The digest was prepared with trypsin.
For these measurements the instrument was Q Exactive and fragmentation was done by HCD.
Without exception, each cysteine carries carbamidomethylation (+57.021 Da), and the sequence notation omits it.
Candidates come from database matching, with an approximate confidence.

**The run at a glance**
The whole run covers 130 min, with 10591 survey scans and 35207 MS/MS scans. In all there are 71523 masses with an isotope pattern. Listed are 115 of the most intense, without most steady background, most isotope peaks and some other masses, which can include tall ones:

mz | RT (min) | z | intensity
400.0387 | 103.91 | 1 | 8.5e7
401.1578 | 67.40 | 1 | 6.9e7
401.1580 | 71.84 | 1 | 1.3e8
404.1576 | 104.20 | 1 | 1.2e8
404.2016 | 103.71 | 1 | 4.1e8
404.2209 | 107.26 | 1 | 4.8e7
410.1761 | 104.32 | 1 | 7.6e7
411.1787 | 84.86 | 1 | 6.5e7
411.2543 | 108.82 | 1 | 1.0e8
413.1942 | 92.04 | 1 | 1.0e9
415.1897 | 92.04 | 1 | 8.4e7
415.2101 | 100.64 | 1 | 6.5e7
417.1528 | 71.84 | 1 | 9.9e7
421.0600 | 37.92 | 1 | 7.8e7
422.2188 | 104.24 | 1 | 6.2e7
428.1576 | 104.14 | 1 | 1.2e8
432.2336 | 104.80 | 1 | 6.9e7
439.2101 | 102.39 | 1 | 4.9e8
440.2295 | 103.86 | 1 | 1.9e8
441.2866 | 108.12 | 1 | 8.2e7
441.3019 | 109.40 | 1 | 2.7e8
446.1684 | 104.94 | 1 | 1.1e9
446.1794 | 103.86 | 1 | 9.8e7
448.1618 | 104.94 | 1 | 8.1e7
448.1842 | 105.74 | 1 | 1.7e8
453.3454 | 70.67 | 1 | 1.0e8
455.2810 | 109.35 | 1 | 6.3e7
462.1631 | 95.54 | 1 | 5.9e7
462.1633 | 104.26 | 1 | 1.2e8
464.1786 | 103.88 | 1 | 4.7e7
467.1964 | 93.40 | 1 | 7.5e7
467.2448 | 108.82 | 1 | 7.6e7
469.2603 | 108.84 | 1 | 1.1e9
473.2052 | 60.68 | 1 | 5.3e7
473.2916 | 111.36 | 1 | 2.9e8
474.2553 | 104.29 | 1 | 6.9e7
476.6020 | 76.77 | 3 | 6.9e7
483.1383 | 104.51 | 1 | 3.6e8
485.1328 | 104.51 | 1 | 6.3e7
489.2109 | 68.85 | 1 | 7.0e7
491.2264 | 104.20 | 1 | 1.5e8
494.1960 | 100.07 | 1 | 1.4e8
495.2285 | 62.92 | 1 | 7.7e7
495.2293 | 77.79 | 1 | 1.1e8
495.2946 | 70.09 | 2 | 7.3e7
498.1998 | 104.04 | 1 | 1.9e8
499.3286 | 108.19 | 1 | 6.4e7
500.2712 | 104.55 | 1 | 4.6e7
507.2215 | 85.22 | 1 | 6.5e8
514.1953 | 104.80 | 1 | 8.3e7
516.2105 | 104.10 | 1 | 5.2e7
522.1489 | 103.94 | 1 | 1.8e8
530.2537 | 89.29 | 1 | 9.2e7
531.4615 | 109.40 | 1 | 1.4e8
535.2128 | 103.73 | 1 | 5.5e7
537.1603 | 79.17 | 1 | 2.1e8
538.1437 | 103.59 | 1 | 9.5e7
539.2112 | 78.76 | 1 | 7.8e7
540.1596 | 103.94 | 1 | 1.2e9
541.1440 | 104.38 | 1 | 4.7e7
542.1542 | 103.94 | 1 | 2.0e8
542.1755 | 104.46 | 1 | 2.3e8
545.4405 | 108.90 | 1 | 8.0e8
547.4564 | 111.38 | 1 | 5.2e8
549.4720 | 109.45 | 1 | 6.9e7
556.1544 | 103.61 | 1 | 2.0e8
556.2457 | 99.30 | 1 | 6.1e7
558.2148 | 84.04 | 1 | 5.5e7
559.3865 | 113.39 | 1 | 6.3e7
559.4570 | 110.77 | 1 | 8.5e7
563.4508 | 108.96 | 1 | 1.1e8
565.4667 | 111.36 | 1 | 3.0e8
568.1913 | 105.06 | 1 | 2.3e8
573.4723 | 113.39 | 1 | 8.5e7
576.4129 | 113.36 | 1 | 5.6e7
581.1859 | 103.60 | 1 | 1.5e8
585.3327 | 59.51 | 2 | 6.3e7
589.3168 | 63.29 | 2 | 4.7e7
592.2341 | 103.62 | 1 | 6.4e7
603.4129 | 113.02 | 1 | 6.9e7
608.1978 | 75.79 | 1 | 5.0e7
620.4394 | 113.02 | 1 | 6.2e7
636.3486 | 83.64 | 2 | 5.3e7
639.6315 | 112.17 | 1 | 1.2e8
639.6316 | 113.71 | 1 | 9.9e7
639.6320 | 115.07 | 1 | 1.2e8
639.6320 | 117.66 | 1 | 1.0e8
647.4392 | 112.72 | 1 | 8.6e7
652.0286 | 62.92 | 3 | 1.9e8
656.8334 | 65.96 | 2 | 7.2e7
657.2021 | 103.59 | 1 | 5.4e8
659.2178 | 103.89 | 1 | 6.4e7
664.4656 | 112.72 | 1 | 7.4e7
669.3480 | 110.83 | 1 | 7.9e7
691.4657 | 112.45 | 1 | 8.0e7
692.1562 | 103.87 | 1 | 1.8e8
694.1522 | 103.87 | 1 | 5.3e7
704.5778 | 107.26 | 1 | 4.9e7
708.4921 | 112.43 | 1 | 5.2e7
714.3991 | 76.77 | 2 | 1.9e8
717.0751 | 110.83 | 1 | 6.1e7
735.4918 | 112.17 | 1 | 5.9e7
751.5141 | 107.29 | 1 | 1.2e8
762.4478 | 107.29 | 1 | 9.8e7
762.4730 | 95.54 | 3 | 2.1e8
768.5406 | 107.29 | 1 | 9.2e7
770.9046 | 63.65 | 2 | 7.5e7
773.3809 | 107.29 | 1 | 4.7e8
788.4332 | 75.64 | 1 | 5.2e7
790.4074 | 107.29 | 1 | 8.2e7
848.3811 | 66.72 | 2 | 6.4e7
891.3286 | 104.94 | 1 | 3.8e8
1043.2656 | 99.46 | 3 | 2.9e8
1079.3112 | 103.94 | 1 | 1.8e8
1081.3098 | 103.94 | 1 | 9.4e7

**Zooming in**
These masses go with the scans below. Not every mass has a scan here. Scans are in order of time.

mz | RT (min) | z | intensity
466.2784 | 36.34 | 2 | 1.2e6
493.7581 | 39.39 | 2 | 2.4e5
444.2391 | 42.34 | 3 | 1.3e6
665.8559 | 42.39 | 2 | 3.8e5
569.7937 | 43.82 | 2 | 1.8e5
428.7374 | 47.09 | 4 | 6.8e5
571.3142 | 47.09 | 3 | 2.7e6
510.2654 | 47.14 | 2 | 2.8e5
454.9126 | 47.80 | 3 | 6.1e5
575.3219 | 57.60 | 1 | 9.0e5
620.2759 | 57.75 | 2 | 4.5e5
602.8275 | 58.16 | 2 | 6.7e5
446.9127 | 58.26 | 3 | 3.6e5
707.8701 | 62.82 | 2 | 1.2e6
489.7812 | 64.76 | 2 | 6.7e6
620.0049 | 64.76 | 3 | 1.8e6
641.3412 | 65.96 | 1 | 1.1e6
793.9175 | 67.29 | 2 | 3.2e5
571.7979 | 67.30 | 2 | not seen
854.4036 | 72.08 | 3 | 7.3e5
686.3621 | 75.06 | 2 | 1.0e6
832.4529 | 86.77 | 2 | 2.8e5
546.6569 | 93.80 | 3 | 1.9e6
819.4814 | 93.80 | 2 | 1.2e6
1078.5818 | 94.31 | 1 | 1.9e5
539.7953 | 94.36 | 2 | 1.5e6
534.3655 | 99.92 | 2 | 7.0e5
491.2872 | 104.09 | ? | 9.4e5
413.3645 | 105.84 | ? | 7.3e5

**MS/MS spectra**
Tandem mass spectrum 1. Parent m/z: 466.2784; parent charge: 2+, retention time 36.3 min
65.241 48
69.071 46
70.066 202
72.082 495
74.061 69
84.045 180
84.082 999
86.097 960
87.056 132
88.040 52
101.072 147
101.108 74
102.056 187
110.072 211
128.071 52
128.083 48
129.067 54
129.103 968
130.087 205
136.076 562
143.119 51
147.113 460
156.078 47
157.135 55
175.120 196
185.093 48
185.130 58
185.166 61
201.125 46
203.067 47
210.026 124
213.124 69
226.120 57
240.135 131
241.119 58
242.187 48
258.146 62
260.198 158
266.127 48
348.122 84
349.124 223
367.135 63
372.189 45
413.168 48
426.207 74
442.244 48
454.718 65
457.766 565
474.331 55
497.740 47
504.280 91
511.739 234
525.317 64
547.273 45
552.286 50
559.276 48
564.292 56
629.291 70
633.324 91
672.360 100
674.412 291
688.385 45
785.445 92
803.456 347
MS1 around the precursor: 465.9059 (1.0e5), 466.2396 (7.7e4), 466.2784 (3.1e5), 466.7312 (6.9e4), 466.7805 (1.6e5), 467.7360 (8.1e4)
Assigned peaks:
- immonium K-17, 84.082
- y1-18, 129.103
- immonium L/I, 86.097
- prec-17^2+, 457.766
- y1, 147.113
- y7, 803.456
- y6, 674.412
- y1-17, 130.087
- immonium E, 102.056
- immonium E-18, 84.045
- y2, 260.198
- b2-18, 240.135
- b6, 672.360
- b7, 785.445
- a1, 101.108
- immonium T, 74.061
- b2, 258.146
- b2-17, 241.119
- y4, 474.331
- y2-18, 242.187
- b5, 559.276
Putative peptide: KEAETLLK
ID confidence: 90%
Also possible: KEVSDLIK, 10%
More than one sequence is compatible with the scan.

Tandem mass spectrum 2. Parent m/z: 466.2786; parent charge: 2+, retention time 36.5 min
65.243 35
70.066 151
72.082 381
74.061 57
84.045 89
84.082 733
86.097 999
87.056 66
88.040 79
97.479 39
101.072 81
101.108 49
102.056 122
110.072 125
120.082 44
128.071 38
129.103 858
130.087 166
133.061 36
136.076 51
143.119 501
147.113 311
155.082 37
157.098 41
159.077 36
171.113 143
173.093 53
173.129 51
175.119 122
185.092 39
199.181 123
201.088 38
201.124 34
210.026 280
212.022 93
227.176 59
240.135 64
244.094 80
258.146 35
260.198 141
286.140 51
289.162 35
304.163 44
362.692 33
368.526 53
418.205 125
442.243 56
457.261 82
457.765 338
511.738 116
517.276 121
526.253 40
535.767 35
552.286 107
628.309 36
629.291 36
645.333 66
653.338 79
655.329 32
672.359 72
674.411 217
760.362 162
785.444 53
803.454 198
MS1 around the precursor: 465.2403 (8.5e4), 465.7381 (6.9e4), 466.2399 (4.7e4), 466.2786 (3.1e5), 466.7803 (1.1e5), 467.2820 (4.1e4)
Assigned peaks:
- immonium L/I, 86.097
- y1-18, 129.103
- immonium K-17, 84.082
- immonium V, 72.082
- prec-17^2+, 457.765
- y1, 147.113
- y6, 674.411
- y7, 803.454
- y1-17, 130.087
- y2, 260.198
- immonium E, 102.056
- immonium E-18, 84.045
- immonium D, 88.040
- b6, 672.359
- b2-18, 240.135
- b7, 785.444
- a1, 101.108
- b2, 258.146
- b6-17, 655.329
Putative peptide: KELDSVLK
ID confidence: 25%
Also possible: KEVSDLIK, 20%; KEAETLLK, 15%; none of these, 40%
More than one sequence is compatible with the scan.

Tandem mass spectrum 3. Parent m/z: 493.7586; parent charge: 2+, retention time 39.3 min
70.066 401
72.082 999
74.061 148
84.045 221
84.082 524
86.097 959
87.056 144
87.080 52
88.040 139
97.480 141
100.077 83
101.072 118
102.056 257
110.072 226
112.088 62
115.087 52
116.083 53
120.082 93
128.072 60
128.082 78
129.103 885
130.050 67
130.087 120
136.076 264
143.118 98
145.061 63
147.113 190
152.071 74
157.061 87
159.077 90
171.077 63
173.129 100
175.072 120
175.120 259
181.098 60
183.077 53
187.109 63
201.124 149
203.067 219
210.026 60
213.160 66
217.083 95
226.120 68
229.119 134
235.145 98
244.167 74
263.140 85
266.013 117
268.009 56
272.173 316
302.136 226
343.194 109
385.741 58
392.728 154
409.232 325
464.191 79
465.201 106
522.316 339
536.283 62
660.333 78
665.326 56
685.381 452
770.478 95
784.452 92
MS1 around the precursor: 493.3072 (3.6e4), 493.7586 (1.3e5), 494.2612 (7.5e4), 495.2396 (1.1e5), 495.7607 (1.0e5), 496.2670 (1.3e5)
Assigned peaks:
- immonium V, 72.082
- immonium L/I, 86.097
- y5, 685.381
- immonium P, 70.066
- y4, 522.316
- y3, 409.232
- y2, 272.173
- immonium Y, 136.076
- y1, 175.120
- immonium H, 110.072
- b3, 302.136
- b2, 203.067
- y6^2+, 392.728
- immonium D, 88.040
- a2, 175.072
- y5^2+, 343.194
- b4, 465.201
- int VY-28, 235.145
- y6, 784.452
- int VY, 263.140
- immonium R-17, 112.088
Putative peptide: SDVYLHPR
ID confidence: 99%
Also possible: none

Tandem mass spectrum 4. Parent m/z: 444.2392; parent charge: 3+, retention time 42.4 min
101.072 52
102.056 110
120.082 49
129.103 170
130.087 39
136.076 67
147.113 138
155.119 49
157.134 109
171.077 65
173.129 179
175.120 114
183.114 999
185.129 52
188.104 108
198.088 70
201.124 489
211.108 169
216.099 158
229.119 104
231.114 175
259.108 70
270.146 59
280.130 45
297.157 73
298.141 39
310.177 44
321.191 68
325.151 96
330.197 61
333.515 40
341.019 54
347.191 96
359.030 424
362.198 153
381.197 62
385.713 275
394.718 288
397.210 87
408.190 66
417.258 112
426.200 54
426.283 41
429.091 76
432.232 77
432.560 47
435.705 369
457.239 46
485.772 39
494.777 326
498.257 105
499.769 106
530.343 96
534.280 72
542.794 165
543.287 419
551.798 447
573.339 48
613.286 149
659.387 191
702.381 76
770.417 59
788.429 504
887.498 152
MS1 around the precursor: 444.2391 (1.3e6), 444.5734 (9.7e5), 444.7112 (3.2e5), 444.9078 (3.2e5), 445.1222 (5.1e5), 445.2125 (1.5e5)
Assigned peaks:
- b2-18, 183.114
- y6, 788.429
- b2, 201.124
- y6^2+, 394.718
- y6-18^2+, 385.713
- y5, 659.387
- a2, 173.129
- y1-18, 129.103
- int VE-18, 211.108
- y7, 887.498
- y1, 147.113
- immonium E, 102.056
- int VE, 229.119
- y4, 530.343
- y5-18^2+, 321.191
- y5^2+, 330.197
- y6-18, 770.417
- b4-18, 426.200
- immonium Q, 101.072
- y1-17, 130.087
Putative peptide: TVQDVEERVQK
ID confidence: 99%
Also possible: none

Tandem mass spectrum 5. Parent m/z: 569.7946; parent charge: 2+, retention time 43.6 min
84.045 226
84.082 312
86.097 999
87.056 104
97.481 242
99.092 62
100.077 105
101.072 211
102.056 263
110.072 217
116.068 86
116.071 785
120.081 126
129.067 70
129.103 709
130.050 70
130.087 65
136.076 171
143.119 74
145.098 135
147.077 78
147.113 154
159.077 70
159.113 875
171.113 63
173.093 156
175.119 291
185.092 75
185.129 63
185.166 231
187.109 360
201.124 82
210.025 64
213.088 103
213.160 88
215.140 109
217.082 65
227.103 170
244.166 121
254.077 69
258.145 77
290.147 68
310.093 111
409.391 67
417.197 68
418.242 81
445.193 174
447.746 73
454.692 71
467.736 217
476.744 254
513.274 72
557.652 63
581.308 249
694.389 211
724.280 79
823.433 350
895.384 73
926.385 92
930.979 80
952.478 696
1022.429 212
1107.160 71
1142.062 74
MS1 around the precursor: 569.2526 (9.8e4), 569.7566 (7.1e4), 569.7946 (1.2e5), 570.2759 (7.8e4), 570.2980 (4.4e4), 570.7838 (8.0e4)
Assigned peaks:
- immonium L/I, 86.097
- a2, 159.113
- y7, 952.478
- b2, 187.109
- y6, 823.433
- immonium K-17, 84.082
- y1, 175.119
- immonium E, 102.056
- y7^2+, 476.744
- y4, 581.308
- immonium E-18, 84.045
- y7-18^2+, 467.736
- y5, 694.389
- b4, 445.193
- immonium Y, 136.076
- y3, 418.242
- y2, 290.147
- a4, 417.197
Putative peptide: SVEEIYKDR
ID confidence: 99%
Also possible: none

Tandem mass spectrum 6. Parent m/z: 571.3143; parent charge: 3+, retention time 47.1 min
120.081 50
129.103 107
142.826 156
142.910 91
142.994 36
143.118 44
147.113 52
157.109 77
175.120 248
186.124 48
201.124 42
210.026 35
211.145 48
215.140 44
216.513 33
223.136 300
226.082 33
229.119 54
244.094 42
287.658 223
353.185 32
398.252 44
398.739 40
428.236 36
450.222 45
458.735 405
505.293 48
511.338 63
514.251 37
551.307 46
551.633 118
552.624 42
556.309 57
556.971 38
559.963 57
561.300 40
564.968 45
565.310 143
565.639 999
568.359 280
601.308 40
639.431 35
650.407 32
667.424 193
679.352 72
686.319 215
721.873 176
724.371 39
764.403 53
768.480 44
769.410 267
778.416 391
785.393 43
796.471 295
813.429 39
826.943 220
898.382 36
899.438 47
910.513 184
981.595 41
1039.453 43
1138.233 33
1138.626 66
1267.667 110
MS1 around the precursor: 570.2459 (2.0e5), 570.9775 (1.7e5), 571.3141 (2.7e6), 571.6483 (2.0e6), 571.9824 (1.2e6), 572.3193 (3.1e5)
Assigned peaks:
- prec-17^3+, 565.639
- y7^2+, 458.735
- y14^2+, 778.416
- y3^2+, 223.136
- b8, 796.471
- b6, 568.359
- b14^2+, 769.410
- y1, 175.120
- y4^2+, 287.658
- y5-17, 686.319
- b7, 667.424
- b9, 910.513
- y13^2+, 721.873
- prec-18^3+, 565.310
- b12, 1267.667
- y1-18, 157.109
- b11, 1138.626
- b5, 511.338
- int VE, 229.119
- b10^2+, 505.293
- y7-17, 899.438
- y7-17^2+, 450.222
- b4, 398.252
- a8, 768.480
- y6-17, 785.393
- int EN, 244.094
- int VE-28, 201.124
- b11-17^2+, 561.300
- b8^2+, 398.739
- y8-18^2+, 514.251
- y3-17, 428.236
- a7, 639.431
- int EN-18, 226.082
- b7-17, 650.407
Putative peptide: RLAGIGVENVEENRR
ID confidence: 99%
Also possible: none

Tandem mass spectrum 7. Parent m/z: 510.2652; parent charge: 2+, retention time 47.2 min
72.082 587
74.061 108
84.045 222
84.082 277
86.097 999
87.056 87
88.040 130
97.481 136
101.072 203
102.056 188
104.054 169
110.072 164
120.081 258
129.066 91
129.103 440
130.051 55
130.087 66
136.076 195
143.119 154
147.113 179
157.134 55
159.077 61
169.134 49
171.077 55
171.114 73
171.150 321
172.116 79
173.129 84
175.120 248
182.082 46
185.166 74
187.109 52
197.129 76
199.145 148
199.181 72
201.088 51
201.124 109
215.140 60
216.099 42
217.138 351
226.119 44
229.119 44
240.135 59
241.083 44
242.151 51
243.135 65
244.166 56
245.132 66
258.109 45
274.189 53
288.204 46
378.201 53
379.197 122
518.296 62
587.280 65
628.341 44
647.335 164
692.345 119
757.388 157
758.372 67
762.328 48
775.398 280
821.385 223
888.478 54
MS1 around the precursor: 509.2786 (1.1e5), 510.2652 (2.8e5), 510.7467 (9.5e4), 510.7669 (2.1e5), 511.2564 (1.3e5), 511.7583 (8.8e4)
Assigned peaks:
- immonium L/I, 86.097
- a2, 217.138
- y6, 775.398
- y1, 175.120
- immonium E-18, 84.045
- immonium Q, 101.072
- immonium E, 102.056
- immonium M, 104.054
- y5, 647.335
- y6-18, 757.388
- y6-18^2+, 379.197
- immonium T, 74.061
- y6-17, 758.372
- b2, 245.132
- y4, 518.296
- y7, 888.478
- y2, 288.204
Putative peptide: MLQEETIR
ID confidence: 99%
Also possible: none

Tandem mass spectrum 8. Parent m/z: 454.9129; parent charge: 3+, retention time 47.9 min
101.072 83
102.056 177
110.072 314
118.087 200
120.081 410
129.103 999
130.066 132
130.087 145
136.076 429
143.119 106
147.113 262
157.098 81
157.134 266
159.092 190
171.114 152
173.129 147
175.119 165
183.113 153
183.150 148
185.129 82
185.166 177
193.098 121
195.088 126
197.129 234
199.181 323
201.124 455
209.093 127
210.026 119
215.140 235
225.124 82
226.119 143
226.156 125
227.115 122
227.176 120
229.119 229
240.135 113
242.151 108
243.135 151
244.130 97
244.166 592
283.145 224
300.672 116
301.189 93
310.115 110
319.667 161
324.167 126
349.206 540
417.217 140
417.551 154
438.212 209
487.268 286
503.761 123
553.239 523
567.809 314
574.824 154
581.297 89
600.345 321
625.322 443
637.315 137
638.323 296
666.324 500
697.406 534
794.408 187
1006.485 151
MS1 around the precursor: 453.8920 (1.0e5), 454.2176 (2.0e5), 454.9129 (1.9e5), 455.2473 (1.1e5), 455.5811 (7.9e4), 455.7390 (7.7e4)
Assigned peaks:
- y1-18, 129.103
- y2, 244.166
- y6^2+, 349.206
- y6, 697.406
- b6, 666.324
- a2, 201.124
- y11^2+, 625.322
- immonium H, 110.072
- y10^2+, 567.809
- y4, 487.268
- y1, 147.113
- b2, 229.119
- int KDGH, 438.212
- immonium W, 159.092
- y11^3+ isotope, 417.551
- y1-17, 130.087
- y11^3+, 417.217
- y2-18, 226.156
- y9^2+, 503.761
- int DGH, 310.115
Putative peptide: LDKDGHPLGWPK
ID confidence: 99%
Also possible: none

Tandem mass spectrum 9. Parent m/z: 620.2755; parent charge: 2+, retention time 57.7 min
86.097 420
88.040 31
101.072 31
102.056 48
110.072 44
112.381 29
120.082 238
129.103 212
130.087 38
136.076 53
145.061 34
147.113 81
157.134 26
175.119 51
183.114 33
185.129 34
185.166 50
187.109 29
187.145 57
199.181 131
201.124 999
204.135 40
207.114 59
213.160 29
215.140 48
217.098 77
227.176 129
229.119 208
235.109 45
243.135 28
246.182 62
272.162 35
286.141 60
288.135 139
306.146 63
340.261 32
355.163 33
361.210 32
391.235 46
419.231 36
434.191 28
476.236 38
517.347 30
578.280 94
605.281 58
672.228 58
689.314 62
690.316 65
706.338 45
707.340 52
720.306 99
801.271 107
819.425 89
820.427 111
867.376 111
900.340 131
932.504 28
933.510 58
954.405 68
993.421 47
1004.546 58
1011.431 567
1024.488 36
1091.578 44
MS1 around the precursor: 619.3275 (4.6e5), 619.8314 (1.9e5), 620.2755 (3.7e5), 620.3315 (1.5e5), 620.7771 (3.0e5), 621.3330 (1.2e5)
Assigned peaks:
- a2, 201.124
- y9, 1011.431
- immonium L/I, 86.097
- immonium F, 120.082
- y1-18, 129.103
- b2, 229.119
- y7, 867.376
- y6, 720.306
- y1, 147.113
- int SF-18, 217.098
- y8, 954.405
- y2, 246.182
- b3, 286.141
- int SF-28, 207.114
- y5, 605.281
- immonium E, 102.056
- y9-18, 993.421
- int SF, 235.109
- y1-17, 130.087
- y4, 476.236
- int GS, 145.061
- b4-18, 355.163
- y3, 361.210
- a1, 88.040
- y7^2+, 434.191
Putative peptide: DIGSFDEDDVK
ID confidence: 99%
Also possible: none

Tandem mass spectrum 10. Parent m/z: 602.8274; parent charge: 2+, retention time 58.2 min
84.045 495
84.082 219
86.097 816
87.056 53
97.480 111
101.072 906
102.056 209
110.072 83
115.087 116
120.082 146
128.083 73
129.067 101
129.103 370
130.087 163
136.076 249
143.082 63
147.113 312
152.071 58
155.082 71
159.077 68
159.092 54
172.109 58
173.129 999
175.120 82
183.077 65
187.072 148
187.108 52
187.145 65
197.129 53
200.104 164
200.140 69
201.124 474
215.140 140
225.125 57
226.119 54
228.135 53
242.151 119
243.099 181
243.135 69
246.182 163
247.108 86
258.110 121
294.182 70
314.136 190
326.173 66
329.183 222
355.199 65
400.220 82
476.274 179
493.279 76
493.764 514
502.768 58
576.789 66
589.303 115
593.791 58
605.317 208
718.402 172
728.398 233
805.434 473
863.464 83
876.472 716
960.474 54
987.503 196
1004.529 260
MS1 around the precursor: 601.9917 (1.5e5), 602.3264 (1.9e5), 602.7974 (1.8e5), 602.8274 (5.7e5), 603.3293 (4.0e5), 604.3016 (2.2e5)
Assigned peaks:
- a2, 173.129
- immonium Q, 101.072
- immonium L/I, 86.097
- y8, 876.472
- y9-18^2+, 493.764
- immonium E-18, 84.045
- b2, 201.124
- y7, 805.434
- y1-18, 129.103
- y1, 147.113
- y9, 1004.529
- b3, 329.183
- immonium K-17, 84.082
- immonium E, 102.056
- y5, 605.317
- y9-17, 987.503
- y4, 476.274
- y6, 718.402
- int QA, 200.104
- y1-17, 130.087
- y2, 246.182
- int LE-28, 215.140
- int LQ, 242.151
- b4, 400.220
- int LE, 243.135
- int AS, 159.077
- y9^2+, 502.768
- int QA-28, 172.109
- int LE-18, 225.125
Putative peptide: SLQASLETEVK
ID confidence: 99%
Also possible: none

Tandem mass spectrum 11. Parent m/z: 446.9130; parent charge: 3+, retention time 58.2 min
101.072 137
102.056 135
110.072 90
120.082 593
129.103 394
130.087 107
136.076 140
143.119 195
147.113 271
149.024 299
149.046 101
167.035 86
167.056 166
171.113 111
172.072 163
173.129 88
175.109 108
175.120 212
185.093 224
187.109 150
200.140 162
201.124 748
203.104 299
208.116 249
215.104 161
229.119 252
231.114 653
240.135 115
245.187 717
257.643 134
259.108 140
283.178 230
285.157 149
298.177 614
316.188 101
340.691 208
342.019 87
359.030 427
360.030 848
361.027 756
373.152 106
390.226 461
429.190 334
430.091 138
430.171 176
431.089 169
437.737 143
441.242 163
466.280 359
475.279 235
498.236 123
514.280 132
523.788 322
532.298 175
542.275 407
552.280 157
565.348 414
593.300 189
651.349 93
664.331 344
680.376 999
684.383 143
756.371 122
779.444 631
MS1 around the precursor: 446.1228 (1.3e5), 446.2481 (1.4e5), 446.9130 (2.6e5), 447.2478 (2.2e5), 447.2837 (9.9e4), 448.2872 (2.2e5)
Assigned peaks:
- y5, 680.376
- y6, 779.444
- immonium F, 120.082
- y6^2+, 390.226
- y4, 565.348
- b5-18, 542.275
- y1-18, 129.103
- y3, 466.280
- b4-18, 429.190
- y9-17^2+, 523.788
- y1, 147.113
- y8^2+, 475.279
- y4^2+, 283.178
- y5^2+, 340.691
- b4-17, 430.171
- y9^2+, 532.298
- int NGI, 285.157
- immonium Y, 136.076
- b2-17, 259.108
- a1, 101.072
- b7-18, 756.371
- y1-17, 130.087
- b3-17, 373.152
Putative peptide: QFNGIVDVYRK
ID confidence: 99%
Also possible: none

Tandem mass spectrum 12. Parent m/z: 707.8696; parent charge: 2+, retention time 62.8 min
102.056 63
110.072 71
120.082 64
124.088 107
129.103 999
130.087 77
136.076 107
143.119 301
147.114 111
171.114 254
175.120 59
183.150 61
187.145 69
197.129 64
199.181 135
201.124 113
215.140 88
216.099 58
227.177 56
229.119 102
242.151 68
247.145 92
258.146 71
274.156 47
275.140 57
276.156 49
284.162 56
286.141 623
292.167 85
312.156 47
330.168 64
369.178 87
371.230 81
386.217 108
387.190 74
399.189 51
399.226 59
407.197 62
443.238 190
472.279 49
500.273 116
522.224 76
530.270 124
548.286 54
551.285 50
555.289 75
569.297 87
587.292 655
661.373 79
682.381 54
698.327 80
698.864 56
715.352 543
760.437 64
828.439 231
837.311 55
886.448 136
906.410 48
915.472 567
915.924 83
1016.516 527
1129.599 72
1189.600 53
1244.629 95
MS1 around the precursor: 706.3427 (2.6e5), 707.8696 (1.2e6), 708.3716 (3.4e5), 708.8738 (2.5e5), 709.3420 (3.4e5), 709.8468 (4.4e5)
Assigned peaks:
- b3, 286.141
- y10, 915.472
- y8, 715.352
- y11, 1016.516
- a2, 143.119
- b2, 171.114
- y5, 443.238
- y6, 530.270
- b5, 500.273
- int SL, 201.124
- y4, 386.217
- int ID, 229.119
- y13, 1244.629
- int LT, 215.140
- b6-18, 569.297
- a4, 371.230
- y8-17, 698.327
- y12, 1129.599
- a3, 258.146
- int LT-28, 187.145
- int LQ, 242.151
- int LT-18, 197.129
- int DLT, 330.168
- y1, 175.120
- b4, 399.226
- prec-18^2+, 698.864
- b7-18, 682.381
- a5, 472.279
- int DLT-18, 312.156
Putative peptide: GIDLTSLQGSGPGGR
ID confidence: 75%
Also possible: none of these, 25%

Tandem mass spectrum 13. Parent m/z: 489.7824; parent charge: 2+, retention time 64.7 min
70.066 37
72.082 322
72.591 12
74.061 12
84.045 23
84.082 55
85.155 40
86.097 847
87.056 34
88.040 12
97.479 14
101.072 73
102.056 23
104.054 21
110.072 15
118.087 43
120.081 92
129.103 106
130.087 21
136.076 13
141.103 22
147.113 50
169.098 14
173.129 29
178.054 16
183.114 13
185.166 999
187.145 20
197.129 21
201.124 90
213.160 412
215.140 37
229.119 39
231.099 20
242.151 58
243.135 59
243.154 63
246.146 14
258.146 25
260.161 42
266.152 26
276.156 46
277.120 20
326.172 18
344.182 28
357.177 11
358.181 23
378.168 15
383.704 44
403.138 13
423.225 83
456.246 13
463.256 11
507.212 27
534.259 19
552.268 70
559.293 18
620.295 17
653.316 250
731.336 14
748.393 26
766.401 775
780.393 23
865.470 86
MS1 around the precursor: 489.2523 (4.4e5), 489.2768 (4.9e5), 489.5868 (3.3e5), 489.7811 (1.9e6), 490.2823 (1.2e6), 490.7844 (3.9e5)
Assigned peaks:
- a2, 185.166
- immonium L/I, 86.097
- y6, 766.401
- b2, 213.160
- immonium V, 72.082
- y5, 653.316
- y1-18, 129.103
- immonium F, 120.081
- y7, 865.470
- y3, 423.225
- y4, 552.268
- immonium K-17, 84.082
- y1, 147.113
- y2, 276.156
- y6^2+, 383.704
- int IT, 215.140
- int ITE, 344.182
- int TEFE, 507.212
- y6-18, 748.393
- y2-18, 258.146
- immonium E-18, 84.045
- immonium E, 102.056
- int IT-18, 197.129
- y1-17, 130.087
- int TE, 231.099
- int EF, 277.120
- int IT-28, 187.145
- y4-18, 534.259
- int ITE-18, 326.172
- int TEF, 378.168
- immonium T, 74.061
Putative peptide: LVITEFEK
ID confidence: 99%
Also possible: none

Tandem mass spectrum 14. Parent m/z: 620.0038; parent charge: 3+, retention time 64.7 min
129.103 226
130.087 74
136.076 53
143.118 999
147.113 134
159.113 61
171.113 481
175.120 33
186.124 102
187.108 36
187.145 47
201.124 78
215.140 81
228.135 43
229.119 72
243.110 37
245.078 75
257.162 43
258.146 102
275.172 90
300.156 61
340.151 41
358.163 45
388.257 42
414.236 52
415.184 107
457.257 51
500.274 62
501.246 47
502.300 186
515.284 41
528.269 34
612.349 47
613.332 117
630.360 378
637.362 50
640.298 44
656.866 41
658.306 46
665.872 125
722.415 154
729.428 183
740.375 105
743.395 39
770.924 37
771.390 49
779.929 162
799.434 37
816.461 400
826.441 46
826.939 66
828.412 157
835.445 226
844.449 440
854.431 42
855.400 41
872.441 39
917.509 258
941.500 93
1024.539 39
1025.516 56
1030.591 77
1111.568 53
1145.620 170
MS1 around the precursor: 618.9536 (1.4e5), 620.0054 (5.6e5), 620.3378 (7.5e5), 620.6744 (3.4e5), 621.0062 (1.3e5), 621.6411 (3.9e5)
Assigned peaks:
- a2, 143.118
- b2, 171.113
- y15^2+, 844.449
- y7, 816.461
- y5, 630.360
- y8, 917.509
- y15-18^2+, 835.445
- y1-18, 129.103
- y4, 502.300
- y6, 729.428
- y10, 1145.620
- y14^2+, 779.929
- b8, 828.412
- y13^2+, 722.415
- y1, 147.113
- y12^2+, 665.872
- y5-17, 613.332
- b4, 415.184
- int GK, 186.124
- y2-17, 258.146
- b9, 941.500
- y2, 275.172
- int LT, 215.140
- int VE-28, 201.124
- y9, 1030.591
- int ED, 245.078
- y1-17, 130.087
- int VE, 229.119
- a5, 500.274
- int SV-28, 159.113
- b3, 300.156
- b10-17, 1025.516
- b11-18, 1111.568
- int DLGK, 414.236
- y11^2+, 637.362
- int LT-28, 187.145
- int EDL, 358.163
- y2-18, 257.162
- int VQ, 228.135
- y3, 388.257
- int EDL-18, 340.151
- y12-18^2+, 656.866
- b10-18, 1024.539
- y14-18^2+, 770.924
- int QN, 243.110
- y7-17, 799.434
- int SV, 187.108
- b5, 528.269
Putative peptide: AVEDLGKDLTSVQNLQK
ID confidence: 99%
Also possible: none

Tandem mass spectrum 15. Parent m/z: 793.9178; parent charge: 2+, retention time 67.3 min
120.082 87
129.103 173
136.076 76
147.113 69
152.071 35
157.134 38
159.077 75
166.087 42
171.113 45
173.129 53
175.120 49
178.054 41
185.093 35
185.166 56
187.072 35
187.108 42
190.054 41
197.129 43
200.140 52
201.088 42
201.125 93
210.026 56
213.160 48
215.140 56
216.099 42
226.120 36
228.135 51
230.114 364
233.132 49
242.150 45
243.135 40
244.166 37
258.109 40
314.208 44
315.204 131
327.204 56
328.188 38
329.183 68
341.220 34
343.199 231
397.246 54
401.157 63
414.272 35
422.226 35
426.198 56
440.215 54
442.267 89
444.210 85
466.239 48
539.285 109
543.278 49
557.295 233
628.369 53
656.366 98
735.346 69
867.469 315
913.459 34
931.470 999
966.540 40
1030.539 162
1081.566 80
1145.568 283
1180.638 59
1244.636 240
Assigned peaks:
- y9, 931.470
- b3, 230.114
- y9-64, 867.469
- y11, 1145.568
- y12, 1244.636
- b6, 557.295
- b4, 343.199
- y10, 1030.539
- a4, 315.204
- b6-18, 539.285
- b7, 656.366
- b5, 442.267
- y11-64, 1081.566
- b2, 159.077
- y7, 735.346
- y12-64, 1180.638
- int IV-28, 185.166
- int PVGQ(deam)G, 440.215
- a7, 628.369
- y1, 175.120
- y9^2+, 466.239
- int IV, 213.160
- int GAI, 242.150
- int LG, 171.113
- int VP, 197.129
- y10-64, 966.540
- int IVD, 328.188
- int GQ(deam), 187.072
- a5, 414.272
- int GAIV, 341.220
Putative peptide: TGAIVDVPVGQ(deam)GM(ox)LGR
ID confidence: 80%
Also possible: none of these, 20%

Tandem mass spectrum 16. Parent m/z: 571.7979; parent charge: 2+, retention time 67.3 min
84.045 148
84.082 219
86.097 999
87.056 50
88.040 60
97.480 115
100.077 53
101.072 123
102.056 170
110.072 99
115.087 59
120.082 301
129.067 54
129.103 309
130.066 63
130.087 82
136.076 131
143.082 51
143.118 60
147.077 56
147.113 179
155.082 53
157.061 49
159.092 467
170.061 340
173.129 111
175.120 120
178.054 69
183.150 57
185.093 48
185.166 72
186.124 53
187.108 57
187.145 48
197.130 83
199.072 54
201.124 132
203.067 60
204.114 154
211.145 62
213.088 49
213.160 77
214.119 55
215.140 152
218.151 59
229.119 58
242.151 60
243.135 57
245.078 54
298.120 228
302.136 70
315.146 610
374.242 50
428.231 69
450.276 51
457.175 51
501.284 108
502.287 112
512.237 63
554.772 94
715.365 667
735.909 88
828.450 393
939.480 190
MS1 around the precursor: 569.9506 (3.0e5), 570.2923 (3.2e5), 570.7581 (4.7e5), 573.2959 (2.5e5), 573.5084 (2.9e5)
Assigned peaks:
- immonium L/I, 86.097
- y7, 715.365
- b2, 315.146
- immonium W, 159.092
- y8, 828.450
- y1-18, 129.103
- b2-17, 298.120
- immonium K-17, 84.082
- y9-17, 939.480
- y1, 147.113
- immonium E, 102.056
- immonium E-18, 84.045
- immonium Q, 101.072
- y1-17, 130.087
- b3, 428.231
- int PDEGL, 512.237
- int IP, 211.145
- immonium D, 88.040
- int QI, 242.151
- y2-17, 187.108
- int IP-28, 183.150
- int DE, 245.078
- y2-18, 186.124
- y4, 374.242
- int PD, 213.088
- int PD-28, 185.093
Putative peptide: WQIPDEGLGK
ID confidence: 80%
Also possible: none of these, 20%

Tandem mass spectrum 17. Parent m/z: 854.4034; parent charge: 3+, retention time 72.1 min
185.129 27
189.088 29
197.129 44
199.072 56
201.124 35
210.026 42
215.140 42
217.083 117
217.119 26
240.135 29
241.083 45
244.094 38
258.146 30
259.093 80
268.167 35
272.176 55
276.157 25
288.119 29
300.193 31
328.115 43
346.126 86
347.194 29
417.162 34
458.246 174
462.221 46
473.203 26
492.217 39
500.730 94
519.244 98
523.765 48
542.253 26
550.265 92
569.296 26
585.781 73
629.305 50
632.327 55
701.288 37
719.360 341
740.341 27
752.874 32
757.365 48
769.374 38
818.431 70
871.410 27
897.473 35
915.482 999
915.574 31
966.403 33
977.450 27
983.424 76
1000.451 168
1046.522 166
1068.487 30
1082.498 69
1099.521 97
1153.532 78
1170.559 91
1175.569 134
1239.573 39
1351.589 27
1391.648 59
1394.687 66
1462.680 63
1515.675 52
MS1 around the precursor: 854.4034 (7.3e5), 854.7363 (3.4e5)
Assigned peaks:
- y9, 915.482
- y7, 719.360
- y9^2+, 458.246
- b8, 1000.451
- y10, 1046.522
- y11, 1175.569
- int SE, 217.083
- y5, 519.244
- b9, 1099.521
- b10, 1170.559
- int SEE, 346.126
- int EE, 259.093
- b10-17, 1153.532
- b8-17, 983.424
- y8, 818.431
- b9-17, 1082.498
- y14, 1462.680
- y13, 1391.648
- int SE-18, 199.072
- a2, 272.176
- y6, 632.327
- b13, 1515.675
- b5, 629.305
- y10^2+, 523.765
- b6, 757.365
- y4, 462.221
- int EE-18, 241.083
- int PV, 197.129
- int SEE-18, 328.115
- b11-18, 1239.573
- int NE, 244.094
- int SL, 201.124
- y9-18, 897.473
- int ASEE, 417.162
- int VSL, 300.193
- y2-18, 258.146
- y3, 347.194
- int SE-28, 189.088
- int ASE, 288.119
- b7, 871.410
- b6-17, 740.341
- int PVSLGD, 569.296
- int TQNE, 473.203
- y2, 276.157
Putative peptide: WLNNTQNEVASEEMPVSLGDAEK
ID confidence: 99%
Also possible: none

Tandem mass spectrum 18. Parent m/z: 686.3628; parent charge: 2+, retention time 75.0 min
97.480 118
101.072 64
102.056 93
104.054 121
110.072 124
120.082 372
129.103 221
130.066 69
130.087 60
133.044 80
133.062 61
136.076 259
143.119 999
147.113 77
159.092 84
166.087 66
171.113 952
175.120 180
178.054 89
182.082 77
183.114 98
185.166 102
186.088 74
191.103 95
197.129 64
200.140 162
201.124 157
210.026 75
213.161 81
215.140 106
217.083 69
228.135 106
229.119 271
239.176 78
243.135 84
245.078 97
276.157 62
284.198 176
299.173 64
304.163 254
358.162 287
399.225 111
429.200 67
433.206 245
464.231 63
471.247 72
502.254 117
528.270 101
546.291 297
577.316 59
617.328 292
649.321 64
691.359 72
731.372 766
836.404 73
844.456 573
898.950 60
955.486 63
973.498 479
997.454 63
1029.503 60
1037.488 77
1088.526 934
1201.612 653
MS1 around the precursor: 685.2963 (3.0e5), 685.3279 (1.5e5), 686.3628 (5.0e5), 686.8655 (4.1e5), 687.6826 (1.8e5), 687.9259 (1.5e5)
Assigned peaks:
- a2, 143.119
- b2, 171.113
- y9, 1088.526
- y6, 731.372
- y10, 1201.612
- y7, 844.456
- y8, 973.498
- y4, 546.291
- y5, 617.328
- int LDE, 358.162
- int LD, 229.119
- y2, 304.163
- y3, 433.206
- y1, 175.120
- b3, 284.198
- int LN-28, 200.140
- int LD-28, 201.124
- b4, 399.225
- int EL-28, 215.140
- int LN, 228.135
- int VL-28, 185.166
- b5, 528.270
- int DE, 245.078
- immonium E, 102.056
- int EL, 243.135
- int VL, 213.161
- int NA, 186.088
- int LDEL, 471.247
- int DE-28, 217.083
- int LNA, 299.173
- y8-18, 955.486
Putative peptide: AVLDELNALEER
ID confidence: 99%
Also possible: none

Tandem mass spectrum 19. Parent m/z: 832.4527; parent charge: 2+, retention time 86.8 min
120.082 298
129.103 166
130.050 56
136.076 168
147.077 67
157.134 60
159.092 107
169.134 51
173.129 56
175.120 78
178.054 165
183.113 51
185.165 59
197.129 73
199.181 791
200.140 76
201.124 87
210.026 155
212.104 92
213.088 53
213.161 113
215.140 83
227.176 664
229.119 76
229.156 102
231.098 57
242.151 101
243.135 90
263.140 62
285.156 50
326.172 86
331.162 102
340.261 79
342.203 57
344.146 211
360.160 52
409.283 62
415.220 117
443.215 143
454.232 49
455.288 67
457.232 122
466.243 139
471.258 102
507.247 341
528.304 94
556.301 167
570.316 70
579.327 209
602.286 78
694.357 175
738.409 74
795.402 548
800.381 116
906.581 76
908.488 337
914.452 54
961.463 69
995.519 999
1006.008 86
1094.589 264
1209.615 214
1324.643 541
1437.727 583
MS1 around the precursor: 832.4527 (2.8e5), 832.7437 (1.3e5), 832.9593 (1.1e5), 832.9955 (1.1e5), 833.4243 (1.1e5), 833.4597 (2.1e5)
Assigned peaks:
- y9, 995.519
- a2, 199.181
- b2, 227.176
- y13, 1437.727
- y7, 795.402
- y12, 1324.643
- y8, 908.488
- immonium F, 120.082
- y10, 1094.589
- y11, 1209.615
- int LDD, 344.146
- y5, 579.327
- y6, 694.357
- int LDDV, 443.215
- y4, 466.243
- int ILDD, 457.232
- int DVSI, 415.220
- int SI, 201.124
- int IT, 215.140
- b3, 340.261
- y1, 175.120
- int LD, 229.119
- b7-18, 738.409
- int IT-18, 197.129
- b5, 570.316
- b4, 455.288
- int ILD, 342.203
- int SI-28, 173.129
- int SI-18, 183.113
Putative peptide: IILDDVSITDLSFGR
ID confidence: 99%
Also possible: none

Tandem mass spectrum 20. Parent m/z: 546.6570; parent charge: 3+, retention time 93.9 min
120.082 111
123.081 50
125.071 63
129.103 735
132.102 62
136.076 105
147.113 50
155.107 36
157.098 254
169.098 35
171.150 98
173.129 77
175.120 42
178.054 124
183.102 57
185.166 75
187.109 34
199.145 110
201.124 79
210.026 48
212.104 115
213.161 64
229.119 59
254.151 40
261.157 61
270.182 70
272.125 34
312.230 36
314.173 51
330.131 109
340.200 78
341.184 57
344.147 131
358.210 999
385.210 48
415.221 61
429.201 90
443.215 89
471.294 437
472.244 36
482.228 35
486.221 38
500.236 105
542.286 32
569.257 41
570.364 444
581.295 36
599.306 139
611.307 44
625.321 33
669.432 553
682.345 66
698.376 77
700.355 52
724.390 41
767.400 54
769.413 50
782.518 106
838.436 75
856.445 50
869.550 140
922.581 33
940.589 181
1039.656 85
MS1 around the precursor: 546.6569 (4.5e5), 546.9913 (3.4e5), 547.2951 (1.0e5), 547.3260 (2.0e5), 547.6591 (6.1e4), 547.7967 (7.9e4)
Assigned peaks:
- y3, 358.210
- a2, 129.103
- y6, 669.432
- y5, 570.364
- y4, 471.294
- b2, 157.098
- y9, 940.589
- y8, 869.550
- b6, 599.306
- int IDD, 344.147
- int PN, 212.104
- int VV, 199.145
- int DDV, 330.131
- y7, 782.518
- b5, 500.236
- int VV-28, 171.150
- int DDVV, 429.201
- int VIDD, 443.215
- y10, 1039.656
- int SI, 201.124
- y3-18, 340.200
- b7, 698.376
- int SI-28, 173.129
- b9-18, 838.436
- int VI-28, 185.166
- b3, 270.182
- int VI, 213.161
- y2, 261.157
- int ID, 229.119
- y3-17, 341.184
- int DVV, 314.173
- b8, 769.413
- y1, 147.113
- b9, 856.445
- b4, 385.210
- a5, 472.244
- int IVV, 312.230
- b6-18, 581.295
- b5-18, 482.228
- y9-18, 922.581
Putative peptide: GVIDDVVASIVVLPNK
ID confidence: 99%
Also possible: none

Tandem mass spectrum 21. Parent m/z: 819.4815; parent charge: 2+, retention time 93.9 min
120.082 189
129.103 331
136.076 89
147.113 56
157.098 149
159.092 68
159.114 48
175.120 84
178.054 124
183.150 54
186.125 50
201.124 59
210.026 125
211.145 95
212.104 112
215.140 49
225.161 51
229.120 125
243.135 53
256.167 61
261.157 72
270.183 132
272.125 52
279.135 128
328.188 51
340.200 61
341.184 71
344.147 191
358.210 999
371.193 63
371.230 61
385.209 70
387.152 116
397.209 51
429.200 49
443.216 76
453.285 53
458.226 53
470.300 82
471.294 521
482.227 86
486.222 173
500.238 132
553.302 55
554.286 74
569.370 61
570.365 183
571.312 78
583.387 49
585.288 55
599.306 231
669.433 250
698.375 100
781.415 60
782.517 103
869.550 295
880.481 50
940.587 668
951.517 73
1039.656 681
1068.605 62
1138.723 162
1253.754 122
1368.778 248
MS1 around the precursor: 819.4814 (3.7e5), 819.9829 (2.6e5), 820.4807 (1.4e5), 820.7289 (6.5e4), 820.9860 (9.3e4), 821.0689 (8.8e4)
Same neutral mass as scan 20, in a different charge state and at about the same time. Shared peaks include scan 20's y3, y4, y5, y6, y7, y8, y9 and y10.
Assigned peaks:
- y3, 358.210
- y10, 1039.656
- y9, 940.587
- y4, 471.294
- a2, 129.103
- y8, 869.550
- y6, 669.433
- y13, 1368.778
- b6, 599.306
- int IDD, 344.147
- y5, 570.365
- y11, 1138.723
- b2, 157.098
- b5, 500.238
- b3, 270.183
- int ID, 229.120
- y12, 1253.754
- int PN, 212.104
- y7, 782.517
- b7, 698.375
- int LP, 211.145
- b5-18, 482.227
- a6, 571.312
- int VIDD, 443.216
- b10-18, 951.517
- y2, 261.157
- y3-17, 341.184
- b4, 385.209
- b11, 1068.605
- y3-18, 340.200
- int VASI, 371.230
- int SI, 201.124
- y1, 147.113
- int LP-28, 183.150
- y4-18, 453.285
- int VID, 328.188
- int DDVV, 429.200
Putative peptide: GVIDDVVASIVVLPNK
ID confidence: 99%
Also possible: none

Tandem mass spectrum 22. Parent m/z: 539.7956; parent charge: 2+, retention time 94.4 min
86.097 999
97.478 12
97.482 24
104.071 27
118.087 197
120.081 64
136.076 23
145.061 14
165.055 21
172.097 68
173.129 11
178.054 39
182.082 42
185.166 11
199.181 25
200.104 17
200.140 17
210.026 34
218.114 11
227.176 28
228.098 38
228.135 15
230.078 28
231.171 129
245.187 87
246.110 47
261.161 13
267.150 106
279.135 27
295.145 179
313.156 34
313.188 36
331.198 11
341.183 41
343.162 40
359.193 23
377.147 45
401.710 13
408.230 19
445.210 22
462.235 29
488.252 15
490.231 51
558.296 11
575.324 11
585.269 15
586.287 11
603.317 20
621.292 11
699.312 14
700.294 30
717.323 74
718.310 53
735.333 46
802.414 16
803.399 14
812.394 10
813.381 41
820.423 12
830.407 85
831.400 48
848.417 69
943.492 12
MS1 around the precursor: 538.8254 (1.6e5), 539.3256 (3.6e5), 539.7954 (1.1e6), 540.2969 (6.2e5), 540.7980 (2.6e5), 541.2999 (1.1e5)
Assigned peaks:
- immonium L/I, 86.097
- y2, 245.187
- b7-18, 717.323
- immonium F, 120.081
- b7-17, 718.310
- int IFDN, 490.231
- b3, 246.110
- b7, 735.333
- int FDN, 377.147
- b4-18, 341.183
- b3-18, 228.098
- y2-18, 227.176
- int DN, 230.078
- b4, 359.193
- b5-18, 488.252
- b2, 145.061
- int IF, 261.161
- a4, 331.198
- a3, 218.114
- b6, 621.292
Putative peptide: SGTIFDNVLI
ID confidence: 99%
Also possible: none

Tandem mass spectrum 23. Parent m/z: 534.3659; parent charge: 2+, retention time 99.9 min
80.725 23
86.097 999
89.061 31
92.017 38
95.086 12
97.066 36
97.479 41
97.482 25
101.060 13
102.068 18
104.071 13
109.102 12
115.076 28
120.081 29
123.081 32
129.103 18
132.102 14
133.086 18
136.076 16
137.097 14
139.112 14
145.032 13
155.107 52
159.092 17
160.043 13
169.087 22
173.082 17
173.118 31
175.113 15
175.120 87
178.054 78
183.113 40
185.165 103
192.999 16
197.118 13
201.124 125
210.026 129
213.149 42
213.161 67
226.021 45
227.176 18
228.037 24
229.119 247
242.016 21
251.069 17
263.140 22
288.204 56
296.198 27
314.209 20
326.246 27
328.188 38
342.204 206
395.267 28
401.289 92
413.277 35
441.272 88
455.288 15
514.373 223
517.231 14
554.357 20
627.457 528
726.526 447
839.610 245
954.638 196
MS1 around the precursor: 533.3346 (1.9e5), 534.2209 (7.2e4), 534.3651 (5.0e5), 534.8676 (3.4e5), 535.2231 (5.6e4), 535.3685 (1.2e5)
Assigned peaks:
- immonium L/I, 86.097
- y5, 627.457
- y6, 726.526
- b2, 229.119
- y7, 839.610
- y4, 514.373
- b3, 342.204
- y8, 954.638
- a2, 201.124
- int IV-28, 185.165
- y3, 401.289
- b4, 441.272
- y1, 175.120
- int IV, 213.161
- y2, 288.204
- int DIV, 328.188
- a4, 413.277
- int IVL, 326.246
- b5, 554.357
- a3, 314.209
- int LL, 227.176
Putative peptide: IDIVLLLLR
ID confidence: 99%
Also possible: none

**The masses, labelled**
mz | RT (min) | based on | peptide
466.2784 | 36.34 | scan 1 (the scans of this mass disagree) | KEAETLLK
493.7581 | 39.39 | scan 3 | SDVYLHPR
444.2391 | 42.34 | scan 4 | TVQDVEERVQK
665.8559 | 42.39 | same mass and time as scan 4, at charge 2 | TVQDVEERVQK
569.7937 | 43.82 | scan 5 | SVEEIYKDR
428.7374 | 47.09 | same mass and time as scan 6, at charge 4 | RLAGIGVENVEENRR
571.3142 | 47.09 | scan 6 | RLAGIGVENVEENRR
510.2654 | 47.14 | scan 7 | MLQEETIR
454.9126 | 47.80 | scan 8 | LDKDGHPLGWPK
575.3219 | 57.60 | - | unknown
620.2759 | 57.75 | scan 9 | DIGSFDEDDVK
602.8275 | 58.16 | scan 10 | SLQASLETEVK
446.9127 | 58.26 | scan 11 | QFNGIVDVYRK
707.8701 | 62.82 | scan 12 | GIDLTSLQGSGPGGR (uncertain)
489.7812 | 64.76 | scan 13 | LVITEFEK
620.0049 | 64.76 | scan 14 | AVEDLGKDLTSVQNLQK
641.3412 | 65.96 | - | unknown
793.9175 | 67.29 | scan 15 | TGAIVDVPVGQ(deam)GM(ox)LGR (uncertain)
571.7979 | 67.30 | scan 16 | WQIPDEGLGK (uncertain)
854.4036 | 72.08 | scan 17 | WLNNTQNEVASEEMPVSLGDAEK
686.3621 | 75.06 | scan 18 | AVLDELNALEER
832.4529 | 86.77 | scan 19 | IILDDVSITDLSFGR
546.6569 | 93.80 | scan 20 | GVIDDVVASIVVLPNK
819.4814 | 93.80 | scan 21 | GVIDDVVASIVVLPNK
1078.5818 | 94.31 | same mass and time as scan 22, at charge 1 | SGTIFDNVLI
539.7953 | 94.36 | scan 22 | SGTIFDNVLI
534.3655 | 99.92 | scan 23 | IDIVLLLLR
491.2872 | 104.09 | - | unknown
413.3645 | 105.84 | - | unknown